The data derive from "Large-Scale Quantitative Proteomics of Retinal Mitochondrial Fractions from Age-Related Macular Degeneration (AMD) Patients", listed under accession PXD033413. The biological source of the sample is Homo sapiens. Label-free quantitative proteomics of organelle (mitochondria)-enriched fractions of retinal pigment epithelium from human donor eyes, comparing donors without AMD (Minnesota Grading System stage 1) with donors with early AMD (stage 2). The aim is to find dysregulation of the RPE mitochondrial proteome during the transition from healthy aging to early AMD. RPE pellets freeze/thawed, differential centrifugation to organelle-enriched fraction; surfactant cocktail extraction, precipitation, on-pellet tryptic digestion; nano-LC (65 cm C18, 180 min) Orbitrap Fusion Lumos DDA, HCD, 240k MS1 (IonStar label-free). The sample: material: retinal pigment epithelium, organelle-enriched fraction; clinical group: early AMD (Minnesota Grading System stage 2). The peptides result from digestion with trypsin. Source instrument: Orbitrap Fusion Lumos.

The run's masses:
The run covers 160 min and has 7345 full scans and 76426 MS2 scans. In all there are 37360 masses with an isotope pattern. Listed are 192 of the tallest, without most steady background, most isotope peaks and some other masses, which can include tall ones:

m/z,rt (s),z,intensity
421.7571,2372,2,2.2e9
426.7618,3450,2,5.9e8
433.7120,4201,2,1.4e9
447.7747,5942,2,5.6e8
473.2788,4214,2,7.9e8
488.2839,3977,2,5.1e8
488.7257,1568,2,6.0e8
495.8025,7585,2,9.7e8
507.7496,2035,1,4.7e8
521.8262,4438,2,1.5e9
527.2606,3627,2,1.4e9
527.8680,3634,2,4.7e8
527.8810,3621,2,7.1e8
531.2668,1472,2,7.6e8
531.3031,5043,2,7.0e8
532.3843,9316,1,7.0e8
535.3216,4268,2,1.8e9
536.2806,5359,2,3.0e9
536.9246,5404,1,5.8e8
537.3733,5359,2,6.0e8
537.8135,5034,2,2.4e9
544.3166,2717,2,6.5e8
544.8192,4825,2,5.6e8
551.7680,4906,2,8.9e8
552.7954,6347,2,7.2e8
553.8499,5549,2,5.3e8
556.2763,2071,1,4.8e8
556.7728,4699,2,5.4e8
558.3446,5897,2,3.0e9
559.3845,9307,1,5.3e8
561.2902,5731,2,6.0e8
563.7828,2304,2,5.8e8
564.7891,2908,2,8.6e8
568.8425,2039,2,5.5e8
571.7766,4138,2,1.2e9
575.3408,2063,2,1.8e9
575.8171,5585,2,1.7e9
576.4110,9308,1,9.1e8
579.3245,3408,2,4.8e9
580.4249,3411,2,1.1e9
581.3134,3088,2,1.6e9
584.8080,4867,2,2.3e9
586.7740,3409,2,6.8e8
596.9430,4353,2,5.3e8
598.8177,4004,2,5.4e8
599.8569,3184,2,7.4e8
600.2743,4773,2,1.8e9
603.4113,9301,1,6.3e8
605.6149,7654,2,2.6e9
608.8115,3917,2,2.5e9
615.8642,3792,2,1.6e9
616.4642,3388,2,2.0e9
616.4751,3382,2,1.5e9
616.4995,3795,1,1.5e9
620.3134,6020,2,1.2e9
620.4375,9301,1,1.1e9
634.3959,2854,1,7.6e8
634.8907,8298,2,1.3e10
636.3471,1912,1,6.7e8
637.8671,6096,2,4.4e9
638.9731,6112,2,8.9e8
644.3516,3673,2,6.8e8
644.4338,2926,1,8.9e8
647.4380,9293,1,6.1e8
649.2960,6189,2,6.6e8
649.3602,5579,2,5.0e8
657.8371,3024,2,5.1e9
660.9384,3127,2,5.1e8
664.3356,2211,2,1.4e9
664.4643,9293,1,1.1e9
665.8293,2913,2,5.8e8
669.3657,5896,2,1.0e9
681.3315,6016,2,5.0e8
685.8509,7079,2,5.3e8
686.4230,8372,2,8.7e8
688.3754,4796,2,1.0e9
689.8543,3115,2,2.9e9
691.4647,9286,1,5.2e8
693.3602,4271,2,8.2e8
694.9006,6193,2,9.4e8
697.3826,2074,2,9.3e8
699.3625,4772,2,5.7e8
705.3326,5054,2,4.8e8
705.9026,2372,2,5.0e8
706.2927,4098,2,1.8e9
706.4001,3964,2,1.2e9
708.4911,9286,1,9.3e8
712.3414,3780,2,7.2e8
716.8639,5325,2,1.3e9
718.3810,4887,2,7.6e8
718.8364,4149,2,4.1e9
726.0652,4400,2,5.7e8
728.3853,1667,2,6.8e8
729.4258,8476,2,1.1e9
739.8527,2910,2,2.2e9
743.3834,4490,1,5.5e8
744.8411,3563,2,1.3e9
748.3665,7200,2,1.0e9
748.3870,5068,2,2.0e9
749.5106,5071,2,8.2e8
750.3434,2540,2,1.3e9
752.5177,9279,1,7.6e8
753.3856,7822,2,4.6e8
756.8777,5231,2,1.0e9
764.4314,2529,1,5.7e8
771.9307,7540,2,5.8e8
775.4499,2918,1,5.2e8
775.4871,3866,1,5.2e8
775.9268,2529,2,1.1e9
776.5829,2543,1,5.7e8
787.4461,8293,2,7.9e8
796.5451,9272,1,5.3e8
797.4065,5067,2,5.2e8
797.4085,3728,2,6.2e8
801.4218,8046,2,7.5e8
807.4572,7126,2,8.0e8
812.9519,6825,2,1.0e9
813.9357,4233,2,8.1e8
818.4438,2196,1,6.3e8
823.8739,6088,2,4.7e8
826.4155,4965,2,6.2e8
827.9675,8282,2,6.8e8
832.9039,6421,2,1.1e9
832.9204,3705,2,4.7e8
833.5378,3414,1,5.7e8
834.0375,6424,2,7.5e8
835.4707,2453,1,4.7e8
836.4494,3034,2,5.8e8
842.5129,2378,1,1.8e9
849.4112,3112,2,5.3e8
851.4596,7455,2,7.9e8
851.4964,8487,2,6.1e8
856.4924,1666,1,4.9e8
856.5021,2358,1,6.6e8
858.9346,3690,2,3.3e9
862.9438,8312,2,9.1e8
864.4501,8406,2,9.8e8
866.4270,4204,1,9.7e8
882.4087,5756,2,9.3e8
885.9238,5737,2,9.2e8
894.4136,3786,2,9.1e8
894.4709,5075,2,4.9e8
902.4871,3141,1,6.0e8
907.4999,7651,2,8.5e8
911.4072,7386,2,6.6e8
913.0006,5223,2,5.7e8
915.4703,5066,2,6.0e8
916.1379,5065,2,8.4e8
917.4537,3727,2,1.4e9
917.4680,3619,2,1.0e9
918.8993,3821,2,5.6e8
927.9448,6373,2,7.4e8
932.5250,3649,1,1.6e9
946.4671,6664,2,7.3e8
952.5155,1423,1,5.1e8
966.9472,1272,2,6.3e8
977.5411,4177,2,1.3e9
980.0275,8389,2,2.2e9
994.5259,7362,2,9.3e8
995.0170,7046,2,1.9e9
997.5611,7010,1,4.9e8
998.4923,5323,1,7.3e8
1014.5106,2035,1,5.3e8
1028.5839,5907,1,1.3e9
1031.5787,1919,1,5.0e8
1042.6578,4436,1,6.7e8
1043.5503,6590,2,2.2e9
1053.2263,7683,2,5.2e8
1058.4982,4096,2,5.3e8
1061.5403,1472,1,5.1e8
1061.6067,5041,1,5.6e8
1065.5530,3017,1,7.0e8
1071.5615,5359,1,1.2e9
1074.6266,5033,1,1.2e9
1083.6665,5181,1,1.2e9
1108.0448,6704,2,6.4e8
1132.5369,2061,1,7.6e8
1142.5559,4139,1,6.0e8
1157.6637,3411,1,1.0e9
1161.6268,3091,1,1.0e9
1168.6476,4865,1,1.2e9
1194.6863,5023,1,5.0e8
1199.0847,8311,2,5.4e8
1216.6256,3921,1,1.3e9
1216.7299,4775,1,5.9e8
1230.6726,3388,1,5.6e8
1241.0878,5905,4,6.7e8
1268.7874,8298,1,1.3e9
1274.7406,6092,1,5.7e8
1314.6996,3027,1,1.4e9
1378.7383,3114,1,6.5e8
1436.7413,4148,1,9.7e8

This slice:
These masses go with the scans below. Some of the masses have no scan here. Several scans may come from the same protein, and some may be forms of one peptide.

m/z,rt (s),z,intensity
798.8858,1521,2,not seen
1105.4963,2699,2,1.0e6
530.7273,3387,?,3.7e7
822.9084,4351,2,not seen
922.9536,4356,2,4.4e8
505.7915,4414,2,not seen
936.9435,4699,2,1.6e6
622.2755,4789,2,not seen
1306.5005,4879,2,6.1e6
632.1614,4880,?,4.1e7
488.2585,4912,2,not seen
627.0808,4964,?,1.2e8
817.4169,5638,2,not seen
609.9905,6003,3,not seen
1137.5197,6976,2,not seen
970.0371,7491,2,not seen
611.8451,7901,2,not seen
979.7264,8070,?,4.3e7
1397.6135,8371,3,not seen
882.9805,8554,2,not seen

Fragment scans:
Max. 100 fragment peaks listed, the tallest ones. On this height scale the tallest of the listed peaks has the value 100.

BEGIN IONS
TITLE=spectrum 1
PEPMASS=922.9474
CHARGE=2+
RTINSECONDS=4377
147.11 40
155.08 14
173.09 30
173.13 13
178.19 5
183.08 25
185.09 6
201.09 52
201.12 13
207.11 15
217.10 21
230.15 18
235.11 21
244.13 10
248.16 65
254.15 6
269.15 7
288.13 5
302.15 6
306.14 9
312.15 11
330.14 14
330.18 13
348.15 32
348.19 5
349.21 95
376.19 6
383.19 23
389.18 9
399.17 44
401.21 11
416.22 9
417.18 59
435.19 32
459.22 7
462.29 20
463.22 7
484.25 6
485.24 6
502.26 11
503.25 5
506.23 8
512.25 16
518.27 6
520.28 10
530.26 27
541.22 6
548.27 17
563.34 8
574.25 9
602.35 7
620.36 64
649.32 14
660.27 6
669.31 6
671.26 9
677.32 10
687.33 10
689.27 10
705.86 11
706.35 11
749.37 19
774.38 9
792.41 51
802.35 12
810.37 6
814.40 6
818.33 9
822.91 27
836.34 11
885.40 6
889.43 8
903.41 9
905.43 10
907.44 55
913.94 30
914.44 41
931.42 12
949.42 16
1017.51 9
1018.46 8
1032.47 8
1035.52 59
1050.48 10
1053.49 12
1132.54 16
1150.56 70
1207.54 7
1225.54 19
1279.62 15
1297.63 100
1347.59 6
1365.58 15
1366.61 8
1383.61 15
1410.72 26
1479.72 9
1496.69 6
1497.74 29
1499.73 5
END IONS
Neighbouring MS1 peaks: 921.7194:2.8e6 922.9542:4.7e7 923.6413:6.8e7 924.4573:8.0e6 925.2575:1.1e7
Best hit: EAFSLFDKDGDGTITTK
Reliability: almost certain, 99%
Lower-ranked matches: n/a
Assigned peaks:
147.11: y1
173.09: a2
173.13: internal SL-28
183.08: b2-18
201.09: b2
201.12: internal SL
207.11: internal FS-28
217.10: internal FS-18
230.15: y2-18
235.11: internal FS
244.13: internal DK
248.16: y2
288.13: internal AFS-18
306.14: internal AFS
330.14: b3-18
330.18: internal FSL-18
348.15: b3
348.19: internal FSL
349.21: y3
376.19: internal LFD
417.18: b4-18
435.19: b4
462.29: y4
463.22: internal SLFD
506.23: internal FDKD
518.27: y10^2
520.28: a5
530.26: b5-18
548.27: b5
563.34: y5
602.35: y6-18
620.36: y6
649.32: y12^2
677.32: b6-18
705.86: y13^2
749.37: y14^2
792.41: y8
810.37: b7
814.40: y15-17^2
822.91: y15^2
889.43: y9-18
907.44: y9
913.94: precursor-18^2
914.44: precursor-17^2
1017.51: y10-18
1035.52: y10
1053.49: b9
1132.54: y11-18
1150.56: y11
1207.54: b11-18
1225.54: b11
1279.62: y12-18
1297.63: y12
1365.58: b13-18
1383.61: b13
1410.72: y13
1479.72: y14-18
1496.69: b14
1497.74: y14

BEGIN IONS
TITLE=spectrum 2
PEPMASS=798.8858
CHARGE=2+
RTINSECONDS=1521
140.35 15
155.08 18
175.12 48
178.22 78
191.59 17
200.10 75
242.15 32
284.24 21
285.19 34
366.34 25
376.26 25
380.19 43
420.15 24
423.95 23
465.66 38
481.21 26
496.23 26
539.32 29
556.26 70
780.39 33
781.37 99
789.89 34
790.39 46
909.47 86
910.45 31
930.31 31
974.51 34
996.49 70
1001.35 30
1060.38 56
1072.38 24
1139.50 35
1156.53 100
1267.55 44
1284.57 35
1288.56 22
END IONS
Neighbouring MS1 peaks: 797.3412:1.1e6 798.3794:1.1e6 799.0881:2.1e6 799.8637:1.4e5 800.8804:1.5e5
Best hit: AGALQC[Carbamidomethyl]SPSDAYTKK
Reliability: almost certain, 99%
Lower-ranked matches: n/a
Assigned peaks:
200.10: b3
242.15: internal GAL
376.26: y3
539.32: y4
789.89: precursor-18^2
790.39: precursor-18^2 13C
909.47: y8
996.49: y9
1139.50: y10-17
1156.53: y10
1267.55: y11-17
1284.57: y11

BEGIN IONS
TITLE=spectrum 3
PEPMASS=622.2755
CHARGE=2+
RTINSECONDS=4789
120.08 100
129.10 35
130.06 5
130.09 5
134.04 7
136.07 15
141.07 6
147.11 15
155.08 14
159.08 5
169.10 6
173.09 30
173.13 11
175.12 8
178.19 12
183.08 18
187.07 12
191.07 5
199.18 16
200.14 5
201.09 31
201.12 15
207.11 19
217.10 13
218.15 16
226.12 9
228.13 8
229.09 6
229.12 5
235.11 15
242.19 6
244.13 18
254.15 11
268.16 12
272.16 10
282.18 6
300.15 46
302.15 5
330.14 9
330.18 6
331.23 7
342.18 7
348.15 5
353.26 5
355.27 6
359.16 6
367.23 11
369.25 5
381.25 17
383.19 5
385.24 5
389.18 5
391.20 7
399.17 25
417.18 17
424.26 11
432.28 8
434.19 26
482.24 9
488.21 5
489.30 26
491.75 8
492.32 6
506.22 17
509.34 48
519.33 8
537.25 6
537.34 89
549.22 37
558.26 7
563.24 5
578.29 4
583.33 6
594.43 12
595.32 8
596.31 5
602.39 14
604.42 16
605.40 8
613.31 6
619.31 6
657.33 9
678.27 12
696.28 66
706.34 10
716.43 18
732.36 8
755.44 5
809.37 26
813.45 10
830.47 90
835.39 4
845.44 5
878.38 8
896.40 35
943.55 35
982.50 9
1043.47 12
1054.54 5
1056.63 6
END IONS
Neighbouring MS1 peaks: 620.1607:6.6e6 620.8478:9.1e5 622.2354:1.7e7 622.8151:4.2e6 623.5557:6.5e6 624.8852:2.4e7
Relative to scan 1, this peptide measures about 601.34 Da lighter. Shared peaks include scan 1's b2 and b3. Shifted by that mass: that scan's y8 to 191.07 (y2 here), y10 to 434.19 (y4 here), y11 to 549.22 (y5 here), y12 to 696.28 (y6 here), y13 to 809.37 (y7 here).
Best hit: EAFSLFDKDGD
Reliability: almost certain, 99%
Lower-ranked matches: n/a
Assigned peaks:
120.08: immonium F
134.04: y1
173.09: a2
183.08: b2-18
191.07: y2
201.09: b2
330.14: b3-18
348.15: b3
359.16: internal DKD
391.20: internal FDK
417.18: b4-18
434.19: y4
506.22: internal FDKD
549.22: y5
678.27: y6-18
696.28: y6
809.37: y7
878.38: y8-18
896.40: y8
1043.47: y9

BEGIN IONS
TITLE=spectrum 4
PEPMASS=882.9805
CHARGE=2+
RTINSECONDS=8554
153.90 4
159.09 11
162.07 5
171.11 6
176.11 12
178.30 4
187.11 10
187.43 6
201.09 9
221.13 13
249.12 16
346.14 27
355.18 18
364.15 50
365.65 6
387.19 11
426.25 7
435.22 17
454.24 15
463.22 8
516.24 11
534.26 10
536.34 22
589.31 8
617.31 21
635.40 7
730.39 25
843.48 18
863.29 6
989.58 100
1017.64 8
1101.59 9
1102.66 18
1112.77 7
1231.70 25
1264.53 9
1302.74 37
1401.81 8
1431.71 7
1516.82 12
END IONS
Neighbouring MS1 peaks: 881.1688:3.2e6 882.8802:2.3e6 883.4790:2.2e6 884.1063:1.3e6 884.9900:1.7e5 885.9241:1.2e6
Best hit: FTDVAEIPAWVYLLK
Reliability: almost certain, 99%
Lower-ranked matches: n/a
Assigned peaks:
159.09: immonium W
171.11: internal VA
201.09: internal AE
221.13: a2
249.12: b2
346.14: b3-18
355.18: internal PAW
364.15: b3
387.19: internal TDVA
435.22: a4
454.24: internal PAWV
463.22: b4
516.24: b5-18
534.26: b5
536.34: y4
617.31: internal PAWVY
635.40: y5
730.39: internal PAWVYL
989.58: y8
1102.66: y9
1231.70: y10
1302.74: y11
1401.81: y12
1516.82: y13

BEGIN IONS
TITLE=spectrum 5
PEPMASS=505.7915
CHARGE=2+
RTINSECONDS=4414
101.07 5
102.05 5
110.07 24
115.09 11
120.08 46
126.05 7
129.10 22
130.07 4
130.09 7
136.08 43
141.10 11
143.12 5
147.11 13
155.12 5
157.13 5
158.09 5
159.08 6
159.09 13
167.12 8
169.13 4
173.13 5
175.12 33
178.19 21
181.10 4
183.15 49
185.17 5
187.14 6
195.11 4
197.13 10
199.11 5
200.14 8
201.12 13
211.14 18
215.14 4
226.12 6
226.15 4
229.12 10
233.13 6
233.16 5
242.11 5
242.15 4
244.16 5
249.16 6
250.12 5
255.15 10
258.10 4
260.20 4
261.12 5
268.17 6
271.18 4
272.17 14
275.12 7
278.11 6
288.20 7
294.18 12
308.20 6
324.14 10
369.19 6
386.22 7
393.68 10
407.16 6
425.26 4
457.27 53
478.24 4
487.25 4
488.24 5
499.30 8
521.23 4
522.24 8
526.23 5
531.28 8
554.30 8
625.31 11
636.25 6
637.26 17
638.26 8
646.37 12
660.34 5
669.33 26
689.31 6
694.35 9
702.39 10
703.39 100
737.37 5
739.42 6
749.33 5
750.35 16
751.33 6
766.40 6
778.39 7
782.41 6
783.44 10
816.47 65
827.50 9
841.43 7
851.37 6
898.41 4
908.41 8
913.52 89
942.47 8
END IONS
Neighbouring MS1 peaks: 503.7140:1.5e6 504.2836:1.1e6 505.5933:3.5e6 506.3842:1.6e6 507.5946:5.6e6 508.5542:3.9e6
Best hit: PPLGFLNPR
Reliability: almost certain, 99%
Lower-ranked matches: n/a
Assigned peaks:
120.08: immonium F
158.09: y1-17
167.12: a2
175.12: y1
195.11: b2
255.15: y2-17
268.17: internal PLG
272.17: y2
308.20: b3
369.19: y3-17
386.22: y3
457.27: y8^2
499.30: y4
646.37: y5
703.39: y6
739.42: b7
816.47: y7
913.52: y8

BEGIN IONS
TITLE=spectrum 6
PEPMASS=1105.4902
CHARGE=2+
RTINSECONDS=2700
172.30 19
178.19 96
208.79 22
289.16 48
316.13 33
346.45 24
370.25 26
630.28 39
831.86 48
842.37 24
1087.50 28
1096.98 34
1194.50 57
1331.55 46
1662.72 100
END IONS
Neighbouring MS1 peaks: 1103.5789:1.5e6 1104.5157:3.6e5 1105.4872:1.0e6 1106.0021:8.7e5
Best hit: MTTLTPAYHAENYSPEDNR
Reliability: highly likely, 90%
Lower-ranked matches: n/a
Assigned peaks:
289.16: y2
316.13: b3-18
630.28: y5
831.86: y14^2
1087.50: b10
1096.98: precursor-17^2
1194.50: y10
1331.55: y11
1662.72: y14

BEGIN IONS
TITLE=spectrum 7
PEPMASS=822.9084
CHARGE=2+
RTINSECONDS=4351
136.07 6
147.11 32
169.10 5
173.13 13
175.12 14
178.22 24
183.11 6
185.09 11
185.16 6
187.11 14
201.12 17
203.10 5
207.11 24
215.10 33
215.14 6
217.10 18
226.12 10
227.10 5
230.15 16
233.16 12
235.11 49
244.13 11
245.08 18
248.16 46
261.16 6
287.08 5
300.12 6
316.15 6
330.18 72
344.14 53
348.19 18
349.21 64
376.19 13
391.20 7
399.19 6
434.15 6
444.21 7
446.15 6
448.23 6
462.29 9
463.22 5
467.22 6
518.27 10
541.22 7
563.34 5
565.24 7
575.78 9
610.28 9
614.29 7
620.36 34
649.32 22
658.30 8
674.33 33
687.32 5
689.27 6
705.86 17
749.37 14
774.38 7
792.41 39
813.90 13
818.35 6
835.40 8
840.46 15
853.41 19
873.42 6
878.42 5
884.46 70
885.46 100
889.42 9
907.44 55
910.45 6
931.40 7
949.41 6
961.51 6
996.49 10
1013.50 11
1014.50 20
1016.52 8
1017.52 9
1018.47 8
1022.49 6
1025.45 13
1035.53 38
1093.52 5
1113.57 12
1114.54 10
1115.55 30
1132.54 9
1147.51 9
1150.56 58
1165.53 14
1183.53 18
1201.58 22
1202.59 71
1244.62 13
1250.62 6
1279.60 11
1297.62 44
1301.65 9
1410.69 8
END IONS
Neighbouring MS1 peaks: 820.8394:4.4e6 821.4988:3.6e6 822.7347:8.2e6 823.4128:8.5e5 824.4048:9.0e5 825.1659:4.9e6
Against scan 1, this peptide measures about 200.08 Da lighter. Recurring here: scan 1's y10, y10^2, y11, y12, y12^2, y13, y13^2 and y14^2. Shifted by that mass: scan 1's b4 to 235.11 (b2 here), b5 to 348.19 (b3 here), b7 to 610.28 (b5 here), b9 to 853.41 (b7 here), b11 to 1025.45 (b9 here).
Best hit: FSLFDKDGDGTITTK
Reliability: almost certain, 99%
Lower-ranked matches: n/a
Assigned peaks:
147.11: y1
173.13: internal SL-28
183.11: internal SL-18
185.09: internal TT-18
201.12: internal SL
203.10: internal TT
207.11: a2
215.14: internal TI
217.10: b2-18
230.15: y2-18
233.16: internal LF-28
235.11: b2
244.13: internal DK
248.16: y2
261.16: internal LF
330.18: b3-18
348.19: b3
349.21: y3
376.19: internal LFD
391.20: internal FDK
462.29: y4
463.22: internal SLFD
518.27: y10^2
563.34: y5
575.78: y11^2
610.28: b5
620.36: y6
649.32: y12^2
705.86: y13^2
749.37: y14^2
792.41: y8
813.90: precursor-18^2
835.40: b7-18
853.41: b7
889.42: y9-18
907.44: y9
1017.52: y10-18
1025.45: b9
1035.53: y10
1132.54: y11-18
1150.56: y11
1183.53: b11
1297.62: y12
1410.69: y13

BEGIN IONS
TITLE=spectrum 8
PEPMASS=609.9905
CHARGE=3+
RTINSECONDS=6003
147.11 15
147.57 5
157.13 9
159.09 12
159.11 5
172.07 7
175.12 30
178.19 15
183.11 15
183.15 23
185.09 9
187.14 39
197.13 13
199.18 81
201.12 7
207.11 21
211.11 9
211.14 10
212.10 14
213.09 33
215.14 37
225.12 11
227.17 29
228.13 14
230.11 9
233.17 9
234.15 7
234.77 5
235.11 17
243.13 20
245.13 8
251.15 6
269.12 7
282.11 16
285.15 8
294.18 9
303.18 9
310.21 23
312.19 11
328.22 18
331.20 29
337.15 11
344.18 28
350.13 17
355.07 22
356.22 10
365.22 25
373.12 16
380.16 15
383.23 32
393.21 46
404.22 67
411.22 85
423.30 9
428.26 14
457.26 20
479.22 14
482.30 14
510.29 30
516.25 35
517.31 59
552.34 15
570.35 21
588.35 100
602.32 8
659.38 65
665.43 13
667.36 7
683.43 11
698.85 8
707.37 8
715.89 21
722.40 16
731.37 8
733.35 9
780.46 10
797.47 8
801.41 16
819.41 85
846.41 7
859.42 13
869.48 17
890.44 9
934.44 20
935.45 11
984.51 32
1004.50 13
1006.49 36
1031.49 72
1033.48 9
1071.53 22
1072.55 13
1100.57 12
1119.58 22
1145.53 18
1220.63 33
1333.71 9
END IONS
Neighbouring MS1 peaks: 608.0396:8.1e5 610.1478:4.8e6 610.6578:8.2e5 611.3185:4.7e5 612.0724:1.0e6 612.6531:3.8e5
Best hit: LITIEINPDC[Carbamidomethyl]AAITQR
Reliability: almost certain, 99%
Lower-ranked matches: n/a
Assigned peaks:
175.12: y1
199.18: a2
227.17: b2
303.18: y2
310.21: b3-18
328.22: b3
344.18: internal TIE
356.22: internal IEI
373.12: internal PDC[Carbamidomethyl]
404.22: y3
423.30: b4-18
457.26: internal ITIE
516.25: y9^2
517.31: y4
552.34: b5-18
570.35: b5
588.35: y5
659.38: y6
665.43: b6-18
683.43: b6
780.46: b7-17
797.47: b7
801.41: y14^2
819.41: y7
934.44: y8
1031.49: y9
1145.53: y10
Further peaks fit a co-eluting peptide: FSDFLGLYEK [z=2] - y1 147.11, b2 235.11, b3 350.13, y7 869.48, y8 984.51, y9 1071.53

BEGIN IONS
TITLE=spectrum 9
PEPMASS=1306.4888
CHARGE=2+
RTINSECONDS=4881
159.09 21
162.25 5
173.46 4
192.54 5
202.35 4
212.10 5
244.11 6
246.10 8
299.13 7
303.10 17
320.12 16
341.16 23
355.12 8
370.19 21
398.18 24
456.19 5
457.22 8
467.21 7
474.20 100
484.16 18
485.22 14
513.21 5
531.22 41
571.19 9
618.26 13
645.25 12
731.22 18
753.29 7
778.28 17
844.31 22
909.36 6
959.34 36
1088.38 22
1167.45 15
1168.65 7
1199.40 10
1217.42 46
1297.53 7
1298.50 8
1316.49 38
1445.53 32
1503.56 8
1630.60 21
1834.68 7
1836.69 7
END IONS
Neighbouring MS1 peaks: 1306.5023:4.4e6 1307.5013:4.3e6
Best hit: GC[Carbamidomethyl]HESC[Carbamidomethyl]LDEEVEGQGFC[Carbamidomethyl]SGPGWD
Reliability: almost certain, 99%
Lower-ranked matches: n/a
Assigned peaks:
159.09: immonium W
244.11: internal GW
299.13: internal SGPG
320.12: y2
341.16: internal PGW
355.12: b3
398.18: internal GPGW
456.19: y4-18
474.20: y4
484.16: b4
513.21: y5-18
531.22: y5
571.19: b5
618.26: y6
731.22: b6
778.28: y7
844.31: b7
959.34: b8
1088.38: b9
1167.45: y11
1199.40: b10-18
1217.42: b10
1316.49: b11
1445.53: b12
1630.60: b14
1834.68: b16

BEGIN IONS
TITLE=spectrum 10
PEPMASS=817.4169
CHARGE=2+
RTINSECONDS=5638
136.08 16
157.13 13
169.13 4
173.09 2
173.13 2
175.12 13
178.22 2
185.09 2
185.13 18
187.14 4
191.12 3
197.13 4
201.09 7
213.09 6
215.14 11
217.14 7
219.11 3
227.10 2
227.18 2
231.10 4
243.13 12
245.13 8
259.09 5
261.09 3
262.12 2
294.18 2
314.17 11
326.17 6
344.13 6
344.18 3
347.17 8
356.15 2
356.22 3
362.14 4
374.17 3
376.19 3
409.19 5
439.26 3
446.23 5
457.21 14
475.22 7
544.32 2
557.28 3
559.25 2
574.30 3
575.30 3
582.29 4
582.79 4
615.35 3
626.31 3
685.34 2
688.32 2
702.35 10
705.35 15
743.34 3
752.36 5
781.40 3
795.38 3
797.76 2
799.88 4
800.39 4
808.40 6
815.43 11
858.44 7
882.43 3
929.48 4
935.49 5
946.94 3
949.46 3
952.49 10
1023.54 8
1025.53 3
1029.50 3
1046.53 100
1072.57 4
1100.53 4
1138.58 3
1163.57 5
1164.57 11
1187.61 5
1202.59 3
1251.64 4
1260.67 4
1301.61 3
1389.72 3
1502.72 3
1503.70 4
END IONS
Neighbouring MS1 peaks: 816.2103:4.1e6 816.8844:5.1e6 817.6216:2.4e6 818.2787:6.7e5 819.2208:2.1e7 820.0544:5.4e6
Best hit: LMETIPMIPSASTSR
Reliability: almost certain, 99%
Lower-ranked matches: n/a
Assigned peaks:
175.12: y1
217.14: a2
245.13: b2
344.13: internal MET-18
344.18: y7-18^2
362.14: internal MET
374.17: b3
457.21: b4-18
475.22: b4
688.32: y7-17
705.35: y7
752.36: y14-17^2
808.40: precursor-18^2
929.48: b8
949.46: y9
1029.50: y10-17
1046.53: y10
1260.67: y12
1389.72: y13
1502.72: y14-18
1503.70: y14-17

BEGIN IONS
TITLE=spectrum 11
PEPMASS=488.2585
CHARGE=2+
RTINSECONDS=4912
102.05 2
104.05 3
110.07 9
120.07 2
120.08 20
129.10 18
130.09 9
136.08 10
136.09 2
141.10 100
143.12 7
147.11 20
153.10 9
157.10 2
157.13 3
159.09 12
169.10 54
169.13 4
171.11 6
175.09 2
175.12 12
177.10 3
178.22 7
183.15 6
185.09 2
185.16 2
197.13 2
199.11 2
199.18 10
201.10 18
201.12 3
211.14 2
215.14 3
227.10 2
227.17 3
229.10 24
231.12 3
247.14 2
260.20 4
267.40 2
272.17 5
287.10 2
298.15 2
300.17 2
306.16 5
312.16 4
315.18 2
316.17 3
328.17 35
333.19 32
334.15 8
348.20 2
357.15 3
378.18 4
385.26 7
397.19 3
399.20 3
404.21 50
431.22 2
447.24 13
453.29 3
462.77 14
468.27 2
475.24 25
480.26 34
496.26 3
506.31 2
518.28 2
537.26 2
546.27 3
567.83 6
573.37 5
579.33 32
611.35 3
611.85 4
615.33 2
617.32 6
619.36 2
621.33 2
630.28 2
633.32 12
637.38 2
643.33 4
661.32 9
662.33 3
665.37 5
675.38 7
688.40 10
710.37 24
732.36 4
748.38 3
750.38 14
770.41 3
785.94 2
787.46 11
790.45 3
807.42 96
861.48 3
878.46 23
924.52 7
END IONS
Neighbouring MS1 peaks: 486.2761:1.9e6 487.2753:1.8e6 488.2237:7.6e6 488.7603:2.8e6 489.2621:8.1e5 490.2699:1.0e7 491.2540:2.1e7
Best hit: PAPMVFWK
Reliability: almost certain, 99%
Lower-ranked matches: n/a
Assigned peaks:
104.05: immonium M
120.08: immonium F
129.10: y1-18
130.09: y1-17
141.10: a2
147.11: y1
159.09: immonium W
169.10: b2
201.10: internal PM-28
229.10: internal PM
231.12: internal MV
247.14: internal VF
306.16: internal FW-28
315.18: y2-18
316.17: y2-17
328.17: internal PMV
333.19: y2
334.15: internal FW
378.18: internal MVF
397.19: b4
399.20: internal APMV
404.21: y6^2
431.22: y7-17^2
468.27: a5
475.24: internal PMVF
480.26: y3
496.26: b5
579.33: y4
615.33: a6
643.33: b6
661.32: internal PMVFW
710.37: y5
807.42: y6
878.46: y7

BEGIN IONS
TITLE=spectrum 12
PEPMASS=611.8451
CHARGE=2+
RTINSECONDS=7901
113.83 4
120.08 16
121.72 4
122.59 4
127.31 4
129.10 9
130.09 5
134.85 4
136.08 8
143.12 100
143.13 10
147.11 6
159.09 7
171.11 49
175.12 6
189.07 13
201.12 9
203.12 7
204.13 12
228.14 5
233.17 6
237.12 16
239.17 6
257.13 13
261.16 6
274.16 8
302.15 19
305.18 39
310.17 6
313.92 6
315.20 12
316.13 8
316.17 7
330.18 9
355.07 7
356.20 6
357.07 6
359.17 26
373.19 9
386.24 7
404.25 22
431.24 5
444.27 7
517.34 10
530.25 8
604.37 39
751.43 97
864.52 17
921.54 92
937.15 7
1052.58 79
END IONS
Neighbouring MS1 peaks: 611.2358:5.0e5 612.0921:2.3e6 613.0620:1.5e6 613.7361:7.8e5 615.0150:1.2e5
Best hit: AVMGIFSLVTGK
Reliability: almost certain, 99%
Lower-ranked matches: n/a
Assigned peaks:
120.08: immonium F
129.10: y1-18
130.09: y1-17
143.12: a2
147.11: y1
171.11: b2
189.07: internal MG
201.12: internal SL
204.13: y2
233.17: internal IF-28
261.16: internal IF
274.16: a3
302.15: b3
305.18: y3
359.17: b4
386.24: y4-18
404.25: y4
517.34: y5
604.37: y6
751.43: y7
864.52: y8
921.54: y9
1052.58: y10

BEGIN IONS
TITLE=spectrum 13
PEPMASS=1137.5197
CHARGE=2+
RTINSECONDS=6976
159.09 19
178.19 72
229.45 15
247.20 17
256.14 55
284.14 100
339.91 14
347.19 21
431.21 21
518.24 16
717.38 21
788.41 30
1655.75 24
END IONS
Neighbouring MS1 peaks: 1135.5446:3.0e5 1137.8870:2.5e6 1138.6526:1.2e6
Best hit: PWFSTYDSTC[Carbamidomethyl]QIAQEIAEK
Reliability: highly likely, 90%
Lower-ranked matches: n/a
Assigned peaks:
159.09: immonium W
256.14: a2
284.14: b2
347.19: y3
431.21: b3
518.24: b4
717.38: y6
788.41: y7
1655.75: y14

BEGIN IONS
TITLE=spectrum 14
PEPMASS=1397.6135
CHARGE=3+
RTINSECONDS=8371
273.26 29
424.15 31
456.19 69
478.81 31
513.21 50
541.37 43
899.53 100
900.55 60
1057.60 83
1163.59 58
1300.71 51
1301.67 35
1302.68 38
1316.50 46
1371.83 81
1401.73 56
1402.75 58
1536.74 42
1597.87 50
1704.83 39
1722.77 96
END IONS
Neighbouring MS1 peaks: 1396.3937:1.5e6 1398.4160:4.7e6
Best hit: GC[Carbamidomethyl]HESC[Carbamidomethyl]LDEEVEGQGFC[Carbamidomethyl]SGPGWDPVTGWGTPNFPALLK
Reliability: about even, 60%
Lower-ranked matches: n/a
Assigned peaks:
456.19: internal PGWD
541.37: y5
899.53: y8
1057.60: y10
1300.71: y12
1316.50: b11
1597.87: y15

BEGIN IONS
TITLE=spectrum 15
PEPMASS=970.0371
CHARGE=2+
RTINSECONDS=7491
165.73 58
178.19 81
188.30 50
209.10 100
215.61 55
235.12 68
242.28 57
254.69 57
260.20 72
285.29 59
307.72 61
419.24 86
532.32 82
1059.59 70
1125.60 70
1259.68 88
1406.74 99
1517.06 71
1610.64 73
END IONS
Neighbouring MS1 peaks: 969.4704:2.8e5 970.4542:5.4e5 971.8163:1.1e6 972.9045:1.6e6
Best hit: IPHAIFSLSNLQELDLK via the M+1 peak
Reliability: highly likely, 90%
Lower-ranked matches: n/a
Assigned peaks:
260.20: y2
419.24: b4
532.32: b5
1259.68: y11
1406.74: y12

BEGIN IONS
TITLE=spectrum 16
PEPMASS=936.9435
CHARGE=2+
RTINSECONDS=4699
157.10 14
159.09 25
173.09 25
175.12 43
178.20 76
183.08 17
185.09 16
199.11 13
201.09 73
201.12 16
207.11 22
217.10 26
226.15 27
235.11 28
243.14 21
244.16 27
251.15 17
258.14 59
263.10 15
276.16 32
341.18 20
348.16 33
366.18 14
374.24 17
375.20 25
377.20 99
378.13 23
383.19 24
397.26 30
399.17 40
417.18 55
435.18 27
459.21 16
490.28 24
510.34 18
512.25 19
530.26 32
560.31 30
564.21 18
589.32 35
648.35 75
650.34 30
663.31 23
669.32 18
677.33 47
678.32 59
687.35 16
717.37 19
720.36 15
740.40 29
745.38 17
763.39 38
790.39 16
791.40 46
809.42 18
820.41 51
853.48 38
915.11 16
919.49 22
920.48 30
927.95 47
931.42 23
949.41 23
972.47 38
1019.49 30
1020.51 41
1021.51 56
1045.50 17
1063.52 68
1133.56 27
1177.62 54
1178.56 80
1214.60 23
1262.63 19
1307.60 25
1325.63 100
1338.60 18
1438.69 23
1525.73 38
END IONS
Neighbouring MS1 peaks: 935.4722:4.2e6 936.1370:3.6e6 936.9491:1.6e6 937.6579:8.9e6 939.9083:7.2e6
Compared with scan 1, the neutral mass is about 27.99 Da heavier. Recurring here: that scan's b2, b3 and b4. Shifted by that mass: scan 1's y2 to 276.16, y3 to 377.20, y4 to 490.28, y6 to 648.35, y8 to 820.41.
Best hit: EAFSLFDKDGDGTITT[Formyl]K
Reliability: highly likely, 85%
Lower-ranked matches: n/a
Assigned peaks:
173.09: a2
183.08: b2-18
201.09: b2
201.12: internal SL
207.11: internal FS-28
217.10: internal FS-18
235.11: internal FS
258.14: y2-18
263.10: internal FD
276.16: y2
348.16: b3
377.20: y3
417.18: b4-18
435.18: b4
459.21: y9-18^2
490.28: y4
530.26: b5-18
648.35: y6
663.31: y12^2
677.33: b6-18
745.38: y7-18
763.39: y7
820.41: y8
927.95: precursor-18^2
1045.50: y10-18
1063.52: y10
1178.56: y11
1307.60: y12-18
1325.63: y12
1438.69: y13
1525.73: y14

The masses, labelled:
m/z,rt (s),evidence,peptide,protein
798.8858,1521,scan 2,AGALQC[Carbamidomethyl]SPSDAYTKK,TLN1
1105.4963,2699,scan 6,MTTLTPAYHAENYSPEDNR,NADSYN1
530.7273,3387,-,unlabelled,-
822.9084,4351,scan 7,FSLFDKDGDGTITTK,CALM1
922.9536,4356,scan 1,EAFSLFDKDGDGTITTK,CALM1
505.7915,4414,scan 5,PPLGFLNPR,TPP1
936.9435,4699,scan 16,EAFSLFDKDGDGTITT[Formyl]K,CALM1
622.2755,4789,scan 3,EAFSLFDKDGD,CALM1 (or a close relative)
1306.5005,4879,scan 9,GC[Carbamidomethyl]HESC[Carbamidomethyl]LDEEVEGQGFC[Carbamidomethyl]SGPGWD,TPP1
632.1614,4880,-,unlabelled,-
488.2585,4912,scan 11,PAPMVFWK,CD200
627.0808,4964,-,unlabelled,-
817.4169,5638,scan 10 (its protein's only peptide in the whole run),LMETIPMIPSASTSR,SHISA2 (rests on one peptide)
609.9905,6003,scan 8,LITIEINPDC[Carbamidomethyl]AAITQR,COMT
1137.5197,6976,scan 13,PWFSTYDSTC[Carbamidomethyl]QIAQEIAEK,STX8
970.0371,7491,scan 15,IPHAIFSLSNLQELDLK via the M+1 peak,LRRC8D
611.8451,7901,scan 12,AVMGIFSLVTGK,NADSYN1
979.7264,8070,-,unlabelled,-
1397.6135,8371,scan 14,GC[Carbamidomethyl]HESC[Carbamidomethyl]LDEEVEGQGFC[Carbamidomethyl]SGPGWDPVTGWGTPNFPALLK (uncertain),"TPP1, if the peptide is right"
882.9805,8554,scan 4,FTDVAEIPAWVYLLK,LRRC8D

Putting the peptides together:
- Scans 1, 3, 7 and 16: 3 peptides of Calmodulin-1 (CALM1, P0DP23). These scans cover residues 15-31 of its 149 residues. 1 of the peptides could also come from a close relative.
- Scans 4 and 15: 2 peptides of Volume-regulated anion channel subunit LRRC8D (LRRC8D, Q7L1W4). These scans cover residues 546-560 and 650-666 of its 858 residues.
- Scans 5 and 9: 2 peptides of Tripeptidyl-peptidase 1 (TPP1, O14773). These scans cover residues 498-506 and 521-543 of its 563 residues. Scan 14 may belong here too.
- Scans 6 and 12: 2 peptides of Glutamine-dependent NAD(+) synthetase (NADSYN1, Q6IA69). These scans cover residues 453-464 and 650-668 of its 706 residues.